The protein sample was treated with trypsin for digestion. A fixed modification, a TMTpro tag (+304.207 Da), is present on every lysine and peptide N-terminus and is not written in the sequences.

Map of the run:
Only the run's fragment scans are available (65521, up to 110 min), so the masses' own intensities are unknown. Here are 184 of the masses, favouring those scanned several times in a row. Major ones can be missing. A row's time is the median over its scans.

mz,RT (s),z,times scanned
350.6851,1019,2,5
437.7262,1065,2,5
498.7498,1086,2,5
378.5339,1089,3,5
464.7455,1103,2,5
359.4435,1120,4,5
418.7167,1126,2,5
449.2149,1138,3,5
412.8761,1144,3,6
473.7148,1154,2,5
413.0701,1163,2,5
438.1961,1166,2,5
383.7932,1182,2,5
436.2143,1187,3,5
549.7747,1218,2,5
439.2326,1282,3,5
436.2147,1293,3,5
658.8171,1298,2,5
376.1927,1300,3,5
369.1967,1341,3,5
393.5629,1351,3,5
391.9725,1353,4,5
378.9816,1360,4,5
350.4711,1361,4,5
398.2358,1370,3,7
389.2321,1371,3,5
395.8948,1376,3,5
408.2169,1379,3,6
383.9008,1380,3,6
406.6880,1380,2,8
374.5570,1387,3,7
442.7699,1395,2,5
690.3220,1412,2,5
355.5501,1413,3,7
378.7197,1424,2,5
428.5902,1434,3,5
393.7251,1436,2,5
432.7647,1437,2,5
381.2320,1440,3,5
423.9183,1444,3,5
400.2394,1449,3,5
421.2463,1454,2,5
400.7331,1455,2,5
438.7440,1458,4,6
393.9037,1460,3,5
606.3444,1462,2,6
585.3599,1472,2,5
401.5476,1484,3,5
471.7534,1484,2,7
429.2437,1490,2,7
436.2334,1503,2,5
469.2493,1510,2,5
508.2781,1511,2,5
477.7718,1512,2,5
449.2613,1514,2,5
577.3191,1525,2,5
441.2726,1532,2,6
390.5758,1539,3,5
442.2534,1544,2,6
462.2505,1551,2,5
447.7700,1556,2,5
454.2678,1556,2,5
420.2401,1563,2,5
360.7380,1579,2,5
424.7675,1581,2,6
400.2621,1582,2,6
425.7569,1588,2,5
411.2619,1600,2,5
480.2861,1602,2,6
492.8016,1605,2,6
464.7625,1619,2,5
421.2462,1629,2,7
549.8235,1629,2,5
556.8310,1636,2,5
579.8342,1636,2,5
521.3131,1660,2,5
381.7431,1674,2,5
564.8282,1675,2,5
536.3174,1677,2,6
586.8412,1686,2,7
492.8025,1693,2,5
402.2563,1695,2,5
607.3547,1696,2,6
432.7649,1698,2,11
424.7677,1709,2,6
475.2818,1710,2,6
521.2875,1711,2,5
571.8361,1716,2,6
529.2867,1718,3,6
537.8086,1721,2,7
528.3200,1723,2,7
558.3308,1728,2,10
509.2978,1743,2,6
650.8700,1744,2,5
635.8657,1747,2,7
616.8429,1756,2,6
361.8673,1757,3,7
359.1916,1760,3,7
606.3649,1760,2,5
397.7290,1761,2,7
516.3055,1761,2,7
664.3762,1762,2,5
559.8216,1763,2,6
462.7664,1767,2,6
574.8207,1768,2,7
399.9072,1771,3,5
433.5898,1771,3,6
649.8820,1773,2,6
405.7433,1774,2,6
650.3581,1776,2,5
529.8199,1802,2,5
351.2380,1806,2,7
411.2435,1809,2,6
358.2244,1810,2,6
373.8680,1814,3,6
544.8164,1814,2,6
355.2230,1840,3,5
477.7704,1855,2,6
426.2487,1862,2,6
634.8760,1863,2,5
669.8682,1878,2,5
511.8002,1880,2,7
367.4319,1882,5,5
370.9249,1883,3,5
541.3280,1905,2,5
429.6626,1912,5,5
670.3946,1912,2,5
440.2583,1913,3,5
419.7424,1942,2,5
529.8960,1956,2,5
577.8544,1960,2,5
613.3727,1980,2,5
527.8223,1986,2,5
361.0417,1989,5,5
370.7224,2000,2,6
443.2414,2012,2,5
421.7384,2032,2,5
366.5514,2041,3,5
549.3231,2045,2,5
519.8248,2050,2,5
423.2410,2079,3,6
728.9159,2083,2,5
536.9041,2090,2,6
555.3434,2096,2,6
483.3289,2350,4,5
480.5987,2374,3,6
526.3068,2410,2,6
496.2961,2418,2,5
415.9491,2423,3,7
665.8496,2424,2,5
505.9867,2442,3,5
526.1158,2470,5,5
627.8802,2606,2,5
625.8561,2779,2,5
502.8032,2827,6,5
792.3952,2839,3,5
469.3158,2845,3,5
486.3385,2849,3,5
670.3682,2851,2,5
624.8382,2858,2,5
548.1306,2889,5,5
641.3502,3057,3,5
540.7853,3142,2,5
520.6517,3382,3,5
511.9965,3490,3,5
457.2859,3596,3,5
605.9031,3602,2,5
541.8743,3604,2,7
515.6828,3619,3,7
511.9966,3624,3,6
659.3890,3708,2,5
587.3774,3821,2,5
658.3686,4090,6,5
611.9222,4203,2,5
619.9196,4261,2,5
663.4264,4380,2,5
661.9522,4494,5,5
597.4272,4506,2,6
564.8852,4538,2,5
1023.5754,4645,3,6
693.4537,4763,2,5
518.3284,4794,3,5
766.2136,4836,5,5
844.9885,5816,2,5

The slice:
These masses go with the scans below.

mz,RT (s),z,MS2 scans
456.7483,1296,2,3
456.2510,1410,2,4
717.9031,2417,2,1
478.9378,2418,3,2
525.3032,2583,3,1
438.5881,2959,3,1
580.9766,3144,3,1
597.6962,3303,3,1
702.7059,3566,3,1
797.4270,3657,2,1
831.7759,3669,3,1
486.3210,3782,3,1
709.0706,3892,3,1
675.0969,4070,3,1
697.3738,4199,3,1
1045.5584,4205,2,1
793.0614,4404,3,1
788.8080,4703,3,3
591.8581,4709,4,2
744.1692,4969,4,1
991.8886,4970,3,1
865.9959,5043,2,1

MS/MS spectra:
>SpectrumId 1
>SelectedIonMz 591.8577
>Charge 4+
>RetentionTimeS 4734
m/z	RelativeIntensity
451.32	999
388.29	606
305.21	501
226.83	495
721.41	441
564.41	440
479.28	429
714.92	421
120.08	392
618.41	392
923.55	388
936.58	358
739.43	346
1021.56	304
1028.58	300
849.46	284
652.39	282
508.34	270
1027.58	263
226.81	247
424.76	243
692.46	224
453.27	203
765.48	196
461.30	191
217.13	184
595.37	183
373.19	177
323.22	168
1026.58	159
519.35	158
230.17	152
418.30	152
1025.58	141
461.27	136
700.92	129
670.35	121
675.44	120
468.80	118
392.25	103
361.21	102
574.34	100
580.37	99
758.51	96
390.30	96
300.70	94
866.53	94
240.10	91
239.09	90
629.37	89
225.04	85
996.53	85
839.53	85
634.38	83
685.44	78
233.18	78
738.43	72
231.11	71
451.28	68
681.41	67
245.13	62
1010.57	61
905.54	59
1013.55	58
Best hit: SSLEQFKPFQLK
Confidence in the match: 0.99
Fragment assignments: 451.32 [y1], 305.21 [whole tag], 721.41 [b4], 564.41 [y2], 479.28 [b2], 714.92 [b7++], 120.08 [F immonium], 936.58 [y5], 849.46 [b5], 692.46 [y3], 373.19 [PFQ internal], 461.27 [b2-H2O], 675.44 [y3-NH3], 468.80 [y5++], 392.25 [b1], 574.34 [b3-H2O], 996.53 [b6], 839.53 [y4], 451.28 [a2]
Probably mixed in: ITVFTGLSGSGK/3 at m/z 592.36, with 508.34 [y2], 519.35 [b2], 595.37 [y3], 618.41 [b3], 652.39 [y4], 739.43 [y5], 765.48 [b4], 866.53 [b5], 923.55 [b6], 1010.57 [y8]

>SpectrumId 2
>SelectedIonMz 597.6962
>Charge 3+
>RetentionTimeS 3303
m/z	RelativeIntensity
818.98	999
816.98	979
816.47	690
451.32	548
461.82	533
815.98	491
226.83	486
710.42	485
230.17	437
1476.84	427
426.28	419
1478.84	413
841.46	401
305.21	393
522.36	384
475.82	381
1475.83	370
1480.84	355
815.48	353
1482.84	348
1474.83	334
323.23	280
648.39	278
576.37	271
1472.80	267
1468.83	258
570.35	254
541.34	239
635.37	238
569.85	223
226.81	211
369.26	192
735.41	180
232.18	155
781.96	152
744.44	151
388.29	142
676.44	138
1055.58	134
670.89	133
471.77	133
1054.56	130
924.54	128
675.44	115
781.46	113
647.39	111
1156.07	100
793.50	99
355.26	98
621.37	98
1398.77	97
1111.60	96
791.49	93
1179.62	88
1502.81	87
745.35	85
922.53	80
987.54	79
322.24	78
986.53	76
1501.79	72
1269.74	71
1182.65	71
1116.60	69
Best hit: KNVMGMAK
Confidence in the match: 0.99
Fragment assignments: 451.32 [y1], 710.42 [y4], 426.28 [b2++], 841.46 [y5], 305.21 [whole tag], 522.36 [y2], 475.82 [b3++], 570.35 [b5++ iso1], 541.34 [b4++], 635.37 [b6++], 569.85 [b5++], 369.26 [b1++], 670.89 [b7++], 1054.56 [y7], 1269.74 [b6]

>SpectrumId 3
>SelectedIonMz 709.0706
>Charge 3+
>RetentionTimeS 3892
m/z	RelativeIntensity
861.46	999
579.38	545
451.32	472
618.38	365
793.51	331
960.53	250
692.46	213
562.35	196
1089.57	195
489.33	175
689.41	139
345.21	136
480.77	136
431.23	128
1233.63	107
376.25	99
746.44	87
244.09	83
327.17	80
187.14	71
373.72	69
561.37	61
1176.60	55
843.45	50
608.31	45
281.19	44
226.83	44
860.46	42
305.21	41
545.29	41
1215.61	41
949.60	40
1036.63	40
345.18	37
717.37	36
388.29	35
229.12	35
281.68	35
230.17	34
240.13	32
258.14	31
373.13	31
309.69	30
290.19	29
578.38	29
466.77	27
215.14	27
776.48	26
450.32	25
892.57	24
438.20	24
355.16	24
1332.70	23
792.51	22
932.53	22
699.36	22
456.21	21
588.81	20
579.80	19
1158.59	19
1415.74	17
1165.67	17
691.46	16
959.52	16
Best hit: AIEAGDVESGVTLQK
Confidence in the match: 0.99
Fragment assignments: 861.46 [b6], 579.38 [y2], 451.32 [y1], 618.38 [b3], 793.51 [y4], 960.53 [b7], 692.46 [y3], 562.35 [y2-NH3], 1089.57 [b8], 489.33 [b2], 689.41 [b4], 1233.63 [b10], 376.25 [b1], 746.44 [b5], 244.09 [AGD internal], 187.14 [TL-CO internal], 561.37 [y2-H2O], 1176.60 [b9], 843.45 [b6-H2O], 305.21 [whole tag], 1215.61 [b10-H2O], 949.60 [y6], 1036.63 [y7], 345.18 [SGVT internal], 229.12 [VE internal], 281.68 [y2-NH3++], 240.13 [GVT-H2O internal], 258.14 [GVT internal], 373.13 [EAGD internal], 290.19 [y2++], 215.14 [TL internal], 776.48 [y4-NH3], 892.57 [y5], 1332.70 [b11], 932.53 [a7], 1158.59 [b9-H2O], 1415.74 [b12-H2O], 1165.67 [y8]

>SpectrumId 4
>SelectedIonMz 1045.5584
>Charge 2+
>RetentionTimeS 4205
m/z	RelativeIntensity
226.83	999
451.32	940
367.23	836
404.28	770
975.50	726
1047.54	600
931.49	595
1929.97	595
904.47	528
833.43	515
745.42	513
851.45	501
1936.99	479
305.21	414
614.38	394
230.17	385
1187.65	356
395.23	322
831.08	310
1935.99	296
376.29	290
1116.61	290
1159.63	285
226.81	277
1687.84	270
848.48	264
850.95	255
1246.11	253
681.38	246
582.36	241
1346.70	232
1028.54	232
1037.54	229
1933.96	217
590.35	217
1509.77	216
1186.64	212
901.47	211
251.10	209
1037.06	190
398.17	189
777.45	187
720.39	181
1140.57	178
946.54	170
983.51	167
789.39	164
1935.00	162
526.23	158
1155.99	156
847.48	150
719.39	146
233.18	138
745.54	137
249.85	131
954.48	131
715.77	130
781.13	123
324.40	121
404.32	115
Best hit: VGEENAAALGEYMK
Confidence in the match: 0.99
Fragment assignments: 451.32 [y1], 404.28 [b1], 975.50 [b7], 931.49 [y5], 904.47 [b6], 833.43 [b5], 745.42 [y3], 305.21 [whole tag], 376.29 [a1], 1159.63 [b9], 582.36 [y2], 1028.54 [b8-H2O], 590.35 [b3], 1186.64 [y8], 719.39 [b4]

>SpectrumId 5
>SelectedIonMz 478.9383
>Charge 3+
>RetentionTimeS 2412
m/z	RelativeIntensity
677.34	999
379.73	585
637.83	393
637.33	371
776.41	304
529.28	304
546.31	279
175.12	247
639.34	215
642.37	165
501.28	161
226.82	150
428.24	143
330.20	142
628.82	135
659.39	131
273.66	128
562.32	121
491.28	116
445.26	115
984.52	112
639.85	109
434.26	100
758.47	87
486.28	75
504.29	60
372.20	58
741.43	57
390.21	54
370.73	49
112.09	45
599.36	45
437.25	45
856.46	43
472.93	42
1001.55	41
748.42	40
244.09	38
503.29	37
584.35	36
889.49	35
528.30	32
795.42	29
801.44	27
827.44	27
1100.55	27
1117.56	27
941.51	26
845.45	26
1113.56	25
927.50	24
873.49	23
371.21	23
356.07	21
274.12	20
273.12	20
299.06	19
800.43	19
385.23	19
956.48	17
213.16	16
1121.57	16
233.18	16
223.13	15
Best hit: EGADVLTGGRR
Confidence in the match: 0.99
Fragment assignments: 677.34 [b4], 379.73 [y7++], 776.41 [b5], 529.28 [y5-NH3], 546.31 [y5], 175.12 [y1], 642.37 [y6-NH3], 501.28 [y10++], 428.24 [y4-NH3], 330.20 [y6++], 659.39 [y6], 273.66 [y5++], 562.32 [b3], 491.28 [b2], 445.26 [y4], 984.52 [y10-NH3], 434.26 [b1], 758.47 [y7], 372.20 [TGGR internal], 741.43 [y7-NH3], 370.73 [y7-H2O++], 112.09 [R-NH3 immonium], 437.25 [y8++], 856.46 [y8-NH3], 472.93 [precursor-H2O+++], 1001.55 [y10], 748.42 [a5], 244.09 [GAD internal], 889.49 [b6], 528.30 [y5-H2O], 927.50 [y9-NH3], 873.49 [y8], 371.21 [y3-NH3], 213.16 [VL internal], 223.13 [y4++]

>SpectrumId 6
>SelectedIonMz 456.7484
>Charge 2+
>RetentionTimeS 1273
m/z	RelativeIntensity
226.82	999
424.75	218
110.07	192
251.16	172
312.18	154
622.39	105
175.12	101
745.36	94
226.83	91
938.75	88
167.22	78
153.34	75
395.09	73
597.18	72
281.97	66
Best hit: no peptide assigned

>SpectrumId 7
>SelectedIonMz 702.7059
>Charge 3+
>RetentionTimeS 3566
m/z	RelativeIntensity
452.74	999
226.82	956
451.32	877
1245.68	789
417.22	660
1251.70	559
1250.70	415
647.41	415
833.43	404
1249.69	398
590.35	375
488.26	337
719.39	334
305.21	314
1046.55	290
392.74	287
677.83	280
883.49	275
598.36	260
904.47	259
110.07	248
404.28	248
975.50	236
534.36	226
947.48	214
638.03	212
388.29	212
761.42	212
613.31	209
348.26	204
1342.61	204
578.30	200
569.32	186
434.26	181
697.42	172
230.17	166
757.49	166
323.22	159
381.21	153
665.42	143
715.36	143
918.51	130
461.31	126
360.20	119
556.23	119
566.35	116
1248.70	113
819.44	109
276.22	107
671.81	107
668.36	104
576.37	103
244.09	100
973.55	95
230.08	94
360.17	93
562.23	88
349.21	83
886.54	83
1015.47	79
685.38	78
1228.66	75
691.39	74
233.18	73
Against scan 4, the neutral mass is about 15.99 Da heavier. Shared peaks include scan 4's b1, b3, b4, b5, b6, b7 and y1. Moved by the same mass: that scan's y2 to 598.36, y3 to 761.42, y5 to 947.48.
Best hit: VGEENAAALGEYM[+15.9949]K
Confidence in the match: 0.99
Fragment assignments: 451.32 [y1], 833.43 [b5], 590.35 [b3], 719.39 [b4], 305.21 [whole tag], 1046.55 [b8], 883.49 [y5-CH4SO], 598.36 [y2], 904.47 [b6], 404.28 [b1], 975.50 [b7], 534.36 [y2-CH4SO], 947.48 [y5], 761.42 [y3], 697.42 [y3-CH4SO], 381.21 [y3++], 461.31 [b2], 349.21 [y3-CH4SO++], 691.39 [a4]

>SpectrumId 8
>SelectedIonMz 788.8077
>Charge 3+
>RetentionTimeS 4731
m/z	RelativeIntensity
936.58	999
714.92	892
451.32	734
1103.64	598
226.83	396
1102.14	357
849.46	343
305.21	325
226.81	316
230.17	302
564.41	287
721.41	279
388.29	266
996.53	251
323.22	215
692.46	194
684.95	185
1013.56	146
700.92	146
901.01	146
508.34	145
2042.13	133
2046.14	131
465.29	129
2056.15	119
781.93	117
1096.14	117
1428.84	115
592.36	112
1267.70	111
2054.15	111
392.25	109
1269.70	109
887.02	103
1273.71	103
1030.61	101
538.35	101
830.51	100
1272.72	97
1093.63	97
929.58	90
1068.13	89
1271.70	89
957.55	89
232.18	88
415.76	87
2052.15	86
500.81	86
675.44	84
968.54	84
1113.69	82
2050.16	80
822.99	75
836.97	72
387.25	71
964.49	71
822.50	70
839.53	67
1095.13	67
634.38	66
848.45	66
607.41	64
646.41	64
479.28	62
Same neutral mass as scan 1, in a different charge state and at about the same time. Recurring here: that scan's b5, b6, b7++, y1, y2, y3, y4 and y5.
Best hit: SSLEQFKPFQLK
Confidence in the match: 0.99
Fragment assignments: 936.58 [y5], 714.92 [b7++], 451.32 [y1], 849.46 [b5], 305.21 [whole tag], 564.41 [y2], 721.41 [b4], 996.53 [b6], 692.46 [y3], 684.95 [y6++], 901.01 [b10++], 1428.84 [b7], 592.36 [b3], 392.25 [b1], 887.02 [y9++], 957.55 [b11++], 675.44 [y3-NH3], 968.54 [a6], 836.97 [b9++], 822.50 [y8++], 839.53 [y4], 479.28 [b2]

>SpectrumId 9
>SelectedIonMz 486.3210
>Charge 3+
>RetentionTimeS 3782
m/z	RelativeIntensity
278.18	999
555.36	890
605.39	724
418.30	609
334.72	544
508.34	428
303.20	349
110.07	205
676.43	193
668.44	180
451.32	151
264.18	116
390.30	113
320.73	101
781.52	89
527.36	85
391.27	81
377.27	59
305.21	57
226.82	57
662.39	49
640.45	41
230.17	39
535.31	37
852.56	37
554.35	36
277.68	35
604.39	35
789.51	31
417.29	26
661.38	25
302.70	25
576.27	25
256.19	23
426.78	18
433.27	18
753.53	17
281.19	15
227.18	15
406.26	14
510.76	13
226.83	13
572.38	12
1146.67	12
Best hit: IHLLAPGK
Confidence in the match: 0.99
Fragment assignments: 278.18 [b2++], 555.36 [b2], 605.39 [y3], 418.30 [b1], 334.72 [b3++], 508.34 [y2], 303.20 [y3++], 110.07 [H immonium], 676.43 [y4], 668.44 [b3], 451.32 [y1], 390.30 [a1], 781.52 [b4], 527.36 [a2], 391.27 [b4++], 305.21 [whole tag], 640.45 [a3], 852.56 [b5], 789.51 [y5], 426.78 [b5++], 753.53 [a4], 227.18 [LL internal]

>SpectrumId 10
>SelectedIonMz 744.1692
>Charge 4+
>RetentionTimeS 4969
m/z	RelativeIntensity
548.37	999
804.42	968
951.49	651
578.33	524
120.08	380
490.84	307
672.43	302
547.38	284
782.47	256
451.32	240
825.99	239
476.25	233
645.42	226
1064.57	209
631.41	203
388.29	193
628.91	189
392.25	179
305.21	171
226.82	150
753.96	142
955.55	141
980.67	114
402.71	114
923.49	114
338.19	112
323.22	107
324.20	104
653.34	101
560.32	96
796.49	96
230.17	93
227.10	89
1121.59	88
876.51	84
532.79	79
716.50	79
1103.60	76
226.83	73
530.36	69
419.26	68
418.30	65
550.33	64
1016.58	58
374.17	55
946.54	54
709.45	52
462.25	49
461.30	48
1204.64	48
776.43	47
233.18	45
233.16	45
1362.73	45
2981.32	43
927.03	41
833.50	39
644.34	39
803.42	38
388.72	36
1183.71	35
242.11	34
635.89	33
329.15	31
Best hit: SWPEFIGTTSGYSYIKPK
Confidence in the match: 0.99
Fragment assignments: 548.37 [y2], 804.42 [b4], 951.49 [b5], 578.33 [b2], 120.08 [F immonium], 490.84 [y3++], 672.43 [y6++], 547.38 [y4++], 782.47 [y8++], 451.32 [y1], 825.99 [y9++], 1064.57 [b6], 628.91 [y5++], 392.25 [b1], 305.21 [whole tag], 753.96 [y7++], 955.55 [y12++], 980.67 [y3], 923.49 [a5], 560.32 [b2-H2O], 796.49 [SYIK internal], 227.10 [PE internal], 1121.59 [b7], 876.51 [y10++], 530.36 [y2-H2O], 550.33 [a2], 374.17 [PEF internal], 946.54 [y12-H2O++], 776.43 [a4], 927.03 [y11++]

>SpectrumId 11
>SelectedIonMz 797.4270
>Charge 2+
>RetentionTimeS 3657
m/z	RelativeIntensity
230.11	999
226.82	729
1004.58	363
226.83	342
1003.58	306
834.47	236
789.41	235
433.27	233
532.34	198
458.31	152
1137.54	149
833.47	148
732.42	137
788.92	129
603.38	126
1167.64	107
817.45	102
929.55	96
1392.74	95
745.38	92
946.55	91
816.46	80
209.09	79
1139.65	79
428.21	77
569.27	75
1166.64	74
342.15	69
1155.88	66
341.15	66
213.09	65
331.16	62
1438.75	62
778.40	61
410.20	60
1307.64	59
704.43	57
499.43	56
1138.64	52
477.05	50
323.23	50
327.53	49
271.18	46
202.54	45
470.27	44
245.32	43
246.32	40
Best hit: QVAETIGYPTPN
Confidence in the match: 0.99
Fragment assignments: 230.11 [y2], 1004.58 [b7 iso1], 1003.58 [b7], 789.41 [precursor-NH3++ iso1], 433.27 [b1], 532.34 [b2], 833.47 [b5], 732.42 [b4], 788.92 [precursor-NH3++], 603.38 [b3], 946.55 [b6], 428.21 [y4], 1166.64 [b8], 213.09 [y2-NH3], 331.16 [y3], 410.20 [y4-H2O], 1138.64 [a8]

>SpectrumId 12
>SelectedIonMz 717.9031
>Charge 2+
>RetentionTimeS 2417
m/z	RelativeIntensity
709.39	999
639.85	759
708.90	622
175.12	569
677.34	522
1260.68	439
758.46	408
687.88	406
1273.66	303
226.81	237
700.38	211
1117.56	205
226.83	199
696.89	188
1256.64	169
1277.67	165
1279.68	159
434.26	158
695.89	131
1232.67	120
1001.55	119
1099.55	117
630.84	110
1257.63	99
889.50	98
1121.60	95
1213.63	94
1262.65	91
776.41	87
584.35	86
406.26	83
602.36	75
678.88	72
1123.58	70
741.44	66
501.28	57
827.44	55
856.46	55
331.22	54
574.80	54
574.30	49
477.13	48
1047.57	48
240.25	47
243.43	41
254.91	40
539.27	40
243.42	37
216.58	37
The same neutral mass as scan 5, at another charge and at about the same time. Shared peaks include scan 5's b1, b4, b5, b6, y1, y7, y10 and y10++.
Best hit: EGADVLTGGRR
Confidence in the match: 0.99
Fragment assignments: 709.39 [precursor-NH3++], 708.90 [precursor-H2O++], 175.12 [y1], 677.34 [b4], 1260.68 [b10], 758.46 [y7], 434.26 [b1], 1001.55 [y10], 630.84 [b10++], 889.50 [b6], 776.41 [b5], 406.26 [a1], 741.44 [y7-NH3], 501.28 [y10++], 856.46 [y8-NH3], 331.22 [y2], 1047.57 [b8]

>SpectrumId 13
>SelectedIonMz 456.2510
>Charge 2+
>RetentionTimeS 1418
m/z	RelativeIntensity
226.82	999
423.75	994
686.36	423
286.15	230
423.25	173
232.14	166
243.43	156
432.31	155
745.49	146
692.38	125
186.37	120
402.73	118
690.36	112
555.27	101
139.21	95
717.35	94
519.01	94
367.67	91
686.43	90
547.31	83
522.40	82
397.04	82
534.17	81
Best hit: no reliable match

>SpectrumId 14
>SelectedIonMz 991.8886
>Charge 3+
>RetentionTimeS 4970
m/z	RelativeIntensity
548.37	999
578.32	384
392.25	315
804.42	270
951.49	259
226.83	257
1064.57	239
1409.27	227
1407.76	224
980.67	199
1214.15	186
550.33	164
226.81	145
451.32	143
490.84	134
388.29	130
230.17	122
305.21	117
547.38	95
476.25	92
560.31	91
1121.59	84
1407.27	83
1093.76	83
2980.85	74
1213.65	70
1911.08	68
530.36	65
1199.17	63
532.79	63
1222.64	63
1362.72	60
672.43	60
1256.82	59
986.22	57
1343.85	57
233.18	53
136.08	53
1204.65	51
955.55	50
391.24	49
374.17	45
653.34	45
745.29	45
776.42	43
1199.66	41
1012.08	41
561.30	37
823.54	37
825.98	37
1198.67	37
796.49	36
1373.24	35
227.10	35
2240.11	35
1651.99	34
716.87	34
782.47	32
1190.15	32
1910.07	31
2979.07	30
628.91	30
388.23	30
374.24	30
Same neutral mass as scan 10, at another charge and at about the same time. The peaks in common include scan 10's y3, y3++, y4++, y5++, y6++, y8++, y9++ and y12++.
Best hit: SWPEFIGTTSGYSYIKPK
Confidence in the match: 0.99
Fragment assignments: 548.37 [y2], 578.32 [b2], 392.25 [b1], 804.42 [b4], 951.49 [b5], 1064.57 [b6], 980.67 [y3], 1214.15 [b16++ iso1], 550.33 [a2], 451.32 [y1], 490.84 [y3++], 305.21 [whole tag], 547.38 [y4++], 560.31 [b2-H2O], 1121.59 [b7], 1093.76 [y4], 1213.65 [b16++], 1911.08 [y12 iso1], 530.36 [y2-H2O], 1199.17 [y16++ iso1], 1222.64 [b8], 672.43 [y6++], 1256.82 [y5], 1343.85 [y6], 136.08 [Y immonium], 955.55 [y12++], 374.17 [PEF internal], 776.42 [a4], 1012.08 [y13++], 825.98 [y9++], 1198.67 [y16++], 796.49 [SYIK internal], 227.10 [PE internal], 782.47 [y8++], 1190.15 [y16-NH3++], 1910.07 [y12], 628.91 [y5++]

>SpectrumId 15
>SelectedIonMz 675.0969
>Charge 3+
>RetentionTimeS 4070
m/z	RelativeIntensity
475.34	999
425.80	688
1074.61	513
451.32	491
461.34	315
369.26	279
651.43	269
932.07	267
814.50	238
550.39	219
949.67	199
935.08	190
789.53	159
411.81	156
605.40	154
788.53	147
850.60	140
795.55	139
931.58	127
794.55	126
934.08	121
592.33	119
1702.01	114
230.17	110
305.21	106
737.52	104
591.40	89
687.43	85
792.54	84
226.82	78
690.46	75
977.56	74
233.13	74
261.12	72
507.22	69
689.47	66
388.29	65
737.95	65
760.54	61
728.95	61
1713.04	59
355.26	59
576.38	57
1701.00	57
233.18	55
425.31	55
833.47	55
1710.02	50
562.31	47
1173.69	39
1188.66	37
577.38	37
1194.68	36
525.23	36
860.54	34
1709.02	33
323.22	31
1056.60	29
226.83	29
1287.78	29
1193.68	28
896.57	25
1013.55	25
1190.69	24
Best hit: KLVPYYTVK
Confidence in the match: 0.99
Fragment assignments: 475.34 [b3++], 425.80 [b2++], 1074.61 [y6], 451.32 [y1], 369.26 [b1++], 651.43 [y3], 814.50 [y4], 550.39 [y2], 949.67 [b3], 605.40 [b5++], 850.60 [b2], 305.21 [whole tag], 737.52 [b1], 977.56 [y5], 233.13 [PY-CO internal], 261.12 [PY internal], 1173.69 [y7], 525.23 [PYYT internal], 1056.60 [y6-H2O]

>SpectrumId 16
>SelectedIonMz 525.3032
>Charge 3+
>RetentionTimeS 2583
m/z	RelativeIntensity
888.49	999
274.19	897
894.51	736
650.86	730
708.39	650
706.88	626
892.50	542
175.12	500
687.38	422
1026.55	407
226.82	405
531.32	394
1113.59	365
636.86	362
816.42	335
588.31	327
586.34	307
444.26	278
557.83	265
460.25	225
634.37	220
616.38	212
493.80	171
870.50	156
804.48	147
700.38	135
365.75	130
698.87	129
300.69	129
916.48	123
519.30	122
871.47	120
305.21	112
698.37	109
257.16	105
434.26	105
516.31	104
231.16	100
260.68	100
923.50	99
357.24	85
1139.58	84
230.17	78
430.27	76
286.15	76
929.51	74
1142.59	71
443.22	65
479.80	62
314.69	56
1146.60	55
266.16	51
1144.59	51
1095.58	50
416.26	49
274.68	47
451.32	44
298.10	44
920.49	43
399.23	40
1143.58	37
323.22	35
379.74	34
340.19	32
Best hit: RSPIEVQGEVR
Confidence in the match: 0.99
Fragment assignments: 274.19 [y2], 650.86 [b9++], 175.12 [y1], 687.38 [y6], 1026.55 [y9], 531.32 [b2-NH3], 1113.59 [y10], 816.42 [y7], 588.31 [y5], 586.34 [b8++], 444.26 [b5++], 557.83 [b7++], 460.25 [y4], 493.80 [b6++], 870.50 [b5-NH3], 519.30 [precursor-H2O+++], 305.21 [whole tag], 257.16 [y2-NH3], 231.16 [b1++], 929.51 [y8], 443.22 [y4-NH3], 314.69 [b3-NH3++], 266.16 [b2-NH3++], 1095.58 [y10-H2O], 274.68 [b2++], 379.74 [b4++], 340.19 [PIE internal]

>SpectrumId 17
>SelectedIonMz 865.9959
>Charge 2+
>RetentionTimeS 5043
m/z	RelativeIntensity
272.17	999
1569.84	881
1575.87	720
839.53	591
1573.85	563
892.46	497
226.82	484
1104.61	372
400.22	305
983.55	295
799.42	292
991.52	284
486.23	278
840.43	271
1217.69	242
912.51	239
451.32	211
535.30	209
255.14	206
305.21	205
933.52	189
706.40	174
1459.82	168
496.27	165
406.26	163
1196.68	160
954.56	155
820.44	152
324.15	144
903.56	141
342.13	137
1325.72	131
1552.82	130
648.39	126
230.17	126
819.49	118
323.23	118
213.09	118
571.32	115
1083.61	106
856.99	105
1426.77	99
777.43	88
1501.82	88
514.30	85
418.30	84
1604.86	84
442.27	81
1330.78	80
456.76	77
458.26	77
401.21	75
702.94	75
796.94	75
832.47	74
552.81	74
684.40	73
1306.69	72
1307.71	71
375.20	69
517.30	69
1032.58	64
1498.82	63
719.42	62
Best hit: TEIEDVLILEPR
Confidence in the match: 0.99
Fragment assignments: 272.17 [y2], 839.53 [y7], 892.46 [b5], 1104.61 [b7], 991.52 [b6], 1217.69 [b8], 535.30 [b2], 255.14 [y2-NH3], 305.21 [whole tag], 1459.82 [b10], 406.26 [b1], 1196.68 [y10], 954.56 [y8], 1325.72 [y11], 648.39 [b3], 1083.61 [y9], 856.99 [precursor-H2O++], 777.43 [b4], 514.30 [y4], 1330.78 [b9], 401.21 [y3], 1307.71 [y11-H2O], 517.30 [b2-H2O]

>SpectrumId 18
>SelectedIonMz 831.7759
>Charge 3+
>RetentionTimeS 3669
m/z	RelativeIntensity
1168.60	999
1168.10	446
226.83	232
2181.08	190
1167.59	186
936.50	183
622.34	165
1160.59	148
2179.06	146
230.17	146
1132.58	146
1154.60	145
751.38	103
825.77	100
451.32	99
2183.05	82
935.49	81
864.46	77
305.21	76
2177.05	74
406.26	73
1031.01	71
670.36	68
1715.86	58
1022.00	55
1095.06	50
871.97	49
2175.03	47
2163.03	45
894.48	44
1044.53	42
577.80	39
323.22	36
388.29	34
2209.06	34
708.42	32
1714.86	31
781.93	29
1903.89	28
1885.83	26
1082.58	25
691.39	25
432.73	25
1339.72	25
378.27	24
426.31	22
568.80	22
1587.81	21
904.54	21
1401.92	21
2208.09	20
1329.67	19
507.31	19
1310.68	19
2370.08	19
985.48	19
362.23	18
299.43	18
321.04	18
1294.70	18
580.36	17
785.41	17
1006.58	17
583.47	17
Best hit: TTDELAFTRPYGEQEK
Confidence in the match: 0.99
Fragment assignments: 936.50 [y13++], 622.34 [b3], 1154.60 [y7], 751.38 [b4], 825.77 [precursor-H2O+++], 451.32 [y1], 935.49 [b6], 864.46 [b5], 305.21 [whole tag], 406.26 [b1], 670.36 [b9++], 1022.00 [b15++], 871.97 [y12++], 894.48 [y5], 1044.53 [y15++], 577.80 [y7++], 708.42 [y3], 1082.58 [b7], 691.39 [y3-NH3], 1339.72 [b9], 378.27 [a1], 568.80 [y7-H2O++], 507.31 [b2], 985.48 [y14-NH3++], 580.36 [y2]

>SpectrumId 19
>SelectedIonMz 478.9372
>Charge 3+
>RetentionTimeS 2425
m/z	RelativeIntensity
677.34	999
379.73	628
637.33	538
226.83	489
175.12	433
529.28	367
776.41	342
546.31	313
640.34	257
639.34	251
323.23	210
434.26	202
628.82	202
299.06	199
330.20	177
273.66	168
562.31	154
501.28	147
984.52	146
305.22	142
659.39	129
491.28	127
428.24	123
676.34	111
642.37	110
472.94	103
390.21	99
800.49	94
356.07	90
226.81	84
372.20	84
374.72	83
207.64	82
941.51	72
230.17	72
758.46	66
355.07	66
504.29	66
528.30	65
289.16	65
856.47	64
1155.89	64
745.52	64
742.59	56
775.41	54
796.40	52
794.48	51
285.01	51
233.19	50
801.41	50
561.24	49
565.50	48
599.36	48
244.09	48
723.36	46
Same neutral mass as scan 12, in a different charge state and at about the same time. Recurring here: scan 12's b1, b4, b5, y1, y7 and y10++.
Best hit: EGADVLTGGRR
Confidence in the match: 0.99
Fragment assignments: 677.34 [b4], 379.73 [y7++], 175.12 [y1], 529.28 [y5-NH3], 776.41 [b5], 546.31 [y5], 434.26 [b1], 330.20 [y6++], 273.66 [y5++], 562.31 [b3], 501.28 [y10++], 984.52 [y10-NH3], 305.22 [whole tag], 659.39 [y6], 491.28 [b2], 428.24 [y4-NH3], 642.37 [y6-NH3], 472.94 [precursor-H2O+++], 372.20 [TGGR internal], 758.46 [y7], 528.30 [y5-H2O], 856.47 [y8-NH3], 244.09 [GAD internal]

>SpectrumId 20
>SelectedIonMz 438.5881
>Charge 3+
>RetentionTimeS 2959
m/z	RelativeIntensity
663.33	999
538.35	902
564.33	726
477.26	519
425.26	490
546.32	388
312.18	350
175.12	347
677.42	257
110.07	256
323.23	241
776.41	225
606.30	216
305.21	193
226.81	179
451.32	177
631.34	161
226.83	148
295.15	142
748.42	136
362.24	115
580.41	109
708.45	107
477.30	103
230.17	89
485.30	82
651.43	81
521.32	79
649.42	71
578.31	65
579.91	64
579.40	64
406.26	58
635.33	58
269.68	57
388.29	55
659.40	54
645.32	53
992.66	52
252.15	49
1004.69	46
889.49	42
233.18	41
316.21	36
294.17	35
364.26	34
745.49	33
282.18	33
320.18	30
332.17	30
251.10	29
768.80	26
Best hit: GDEGILLHR
Confidence in the match: 0.99
Fragment assignments: 663.33 [b4], 538.35 [y4], 477.26 [b2], 425.26 [y3], 312.18 [y2], 175.12 [y1], 110.07 [H immonium], 776.41 [b5], 606.30 [b3], 305.21 [whole tag], 295.15 [y2-NH3], 748.42 [a5], 362.24 [b1], 708.45 [y6], 651.43 [y5], 521.32 [y4-NH3], 578.31 [a3], 635.33 [a4], 269.68 [y4++], 645.32 [b4-H2O], 889.49 [b6], 294.17 [y2-H2O]

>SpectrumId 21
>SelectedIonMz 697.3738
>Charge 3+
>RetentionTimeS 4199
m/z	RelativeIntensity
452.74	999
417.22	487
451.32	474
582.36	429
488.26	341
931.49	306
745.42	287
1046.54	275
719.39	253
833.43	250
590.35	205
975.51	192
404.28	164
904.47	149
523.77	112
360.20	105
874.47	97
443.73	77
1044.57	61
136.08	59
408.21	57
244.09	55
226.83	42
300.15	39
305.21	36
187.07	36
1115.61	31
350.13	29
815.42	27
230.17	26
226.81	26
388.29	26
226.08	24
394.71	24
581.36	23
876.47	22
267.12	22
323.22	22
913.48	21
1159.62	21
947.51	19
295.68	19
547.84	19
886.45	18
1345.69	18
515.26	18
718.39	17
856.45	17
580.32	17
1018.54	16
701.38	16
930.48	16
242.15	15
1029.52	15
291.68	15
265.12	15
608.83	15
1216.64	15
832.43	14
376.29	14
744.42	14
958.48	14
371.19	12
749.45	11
Same neutral mass as scan 4, at another charge and at about the same time. Recurring here: that scan's b5, b6, b7, b9, y1, y2, y3 and y5.
Best hit: VGEENAAALGEYMK
Confidence in the match: 0.99
Fragment assignments: 451.32 [y1], 582.36 [y2], 931.49 [y5], 745.42 [y3], 1046.54 [b8], 719.39 [b4], 833.43 [b5], 590.35 [b3], 975.51 [b7], 404.28 [b1], 904.47 [b6], 874.47 [y4], 1044.57 [y6], 136.08 [Y immonium], 244.09 [EN internal], 300.15 [LGE internal], 305.21 [whole tag], 187.07 [GE internal], 1115.61 [y7], 350.13 [GEY internal], 226.08 [EN-H2O internal], 876.47 [a6], 913.48 [y5-H2O], 1159.62 [b9], 947.51 [a7], 886.45 [b6-H2O], 1345.69 [b11], 856.45 [y4-H2O], 1018.54 [a8], 701.38 [b4-H2O], 242.15 [ALG internal], 1029.52 [b8-NH3], 291.68 [y2++], 1216.64 [b10], 376.29 [a1], 958.48 [b7-NH3], 371.19 [ALGE internal]

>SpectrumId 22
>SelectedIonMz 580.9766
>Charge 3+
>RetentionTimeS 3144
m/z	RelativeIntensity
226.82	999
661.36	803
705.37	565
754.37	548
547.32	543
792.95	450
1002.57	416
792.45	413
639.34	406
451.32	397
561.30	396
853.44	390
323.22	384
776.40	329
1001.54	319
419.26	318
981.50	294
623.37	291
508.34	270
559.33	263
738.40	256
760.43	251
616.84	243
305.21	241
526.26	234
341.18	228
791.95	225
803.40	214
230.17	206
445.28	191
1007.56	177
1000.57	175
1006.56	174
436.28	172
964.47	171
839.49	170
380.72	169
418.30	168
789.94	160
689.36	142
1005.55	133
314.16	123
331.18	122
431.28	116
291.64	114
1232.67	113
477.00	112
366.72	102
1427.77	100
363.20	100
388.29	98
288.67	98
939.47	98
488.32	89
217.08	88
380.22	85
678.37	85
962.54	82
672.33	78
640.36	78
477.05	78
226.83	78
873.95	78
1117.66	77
Best hit: NQNVQVDLYTSR
Confidence in the match: 0.99
Fragment assignments: 661.36 [b3], 754.37 [y6], 547.32 [b2], 639.34 [y5], 853.44 [y7], 419.26 [b1], 981.50 [y8], 760.43 [b4], 305.21 [whole tag], 526.26 [y4], 964.47 [y8-NH3], 363.20 [y3]

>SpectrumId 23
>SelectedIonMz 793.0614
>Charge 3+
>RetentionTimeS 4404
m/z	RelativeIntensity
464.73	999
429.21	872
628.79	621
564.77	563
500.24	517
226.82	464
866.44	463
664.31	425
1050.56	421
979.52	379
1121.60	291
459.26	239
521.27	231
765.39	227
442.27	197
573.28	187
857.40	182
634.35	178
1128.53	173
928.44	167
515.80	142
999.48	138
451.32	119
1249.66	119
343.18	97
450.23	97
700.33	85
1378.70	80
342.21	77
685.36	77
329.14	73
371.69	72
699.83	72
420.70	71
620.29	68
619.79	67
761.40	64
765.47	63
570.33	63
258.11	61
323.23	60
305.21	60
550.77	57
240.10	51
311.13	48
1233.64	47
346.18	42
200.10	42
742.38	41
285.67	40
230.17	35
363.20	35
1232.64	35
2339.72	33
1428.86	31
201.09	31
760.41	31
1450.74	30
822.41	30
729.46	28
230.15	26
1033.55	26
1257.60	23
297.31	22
Best hit: HQDGDAAEQAALTMIASSTR
Confidence in the match: 0.99
Fragment assignments: 464.73 [b6++], 429.21 [b5++], 628.79 [b9++], 564.77 [b8++], 500.24 [b7++], 866.44 [y8], 664.31 [b10++], 1050.56 [y10], 979.52 [y9], 1121.60 [y11], 459.26 [LTMI internal], 521.27 [y5], 765.39 [y7], 442.27 [b1], 857.40 [b5], 634.35 [y6], 1128.53 [b8], 928.44 [b6], 999.48 [b7], 1249.66 [y12], 343.18 [b3++], 450.23 [y4], 700.33 [b11++ iso1], 1378.70 [y13], 685.36 [b3], 329.14 [AEQ internal], 371.69 [b4++], 699.83 [b11++], 420.70 [b5-NH3++], 620.29 [b9-H2O++ iso1], 619.79 [b9-H2O++], 570.33 [b2], 258.11 [EQ internal], 305.21 [whole tag], 240.10 [EQ-H2O internal], 311.13 [AEQ-H2O internal], 346.18 [y3-NH3], 200.10 [QA internal], 742.38 [b4], 285.67 [b2++], 363.20 [y3], 201.09 [AE internal]

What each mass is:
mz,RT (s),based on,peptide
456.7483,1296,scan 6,unassigned
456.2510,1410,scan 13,unassigned
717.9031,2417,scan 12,EGADVLTGGRR
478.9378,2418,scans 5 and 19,EGADVLTGGRR
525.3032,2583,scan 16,RSPIEVQGEVR
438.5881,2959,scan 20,GDEGILLHR
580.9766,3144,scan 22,NQNVQVDLYTSR
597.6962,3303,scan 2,KNVMGMAK
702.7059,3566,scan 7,VGEENAAALGEYM[+15.9949]K
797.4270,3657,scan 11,QVAETIGYPTPN
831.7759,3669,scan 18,TTDELAFTRPYGEQEK
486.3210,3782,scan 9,IHLLAPGK
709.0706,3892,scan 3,AIEAGDVESGVTLQK
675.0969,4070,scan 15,KLVPYYTVK
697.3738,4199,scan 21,VGEENAAALGEYMK
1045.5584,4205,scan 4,VGEENAAALGEYMK
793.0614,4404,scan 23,HQDGDAAEQAALTMIASSTR
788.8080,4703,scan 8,SSLEQFKPFQLK
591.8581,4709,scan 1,SSLEQFKPFQLK
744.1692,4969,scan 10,SWPEFIGTTSGYSYIKPK
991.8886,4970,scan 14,SWPEFIGTTSGYSYIKPK
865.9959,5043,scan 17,TEIEDVLILEPR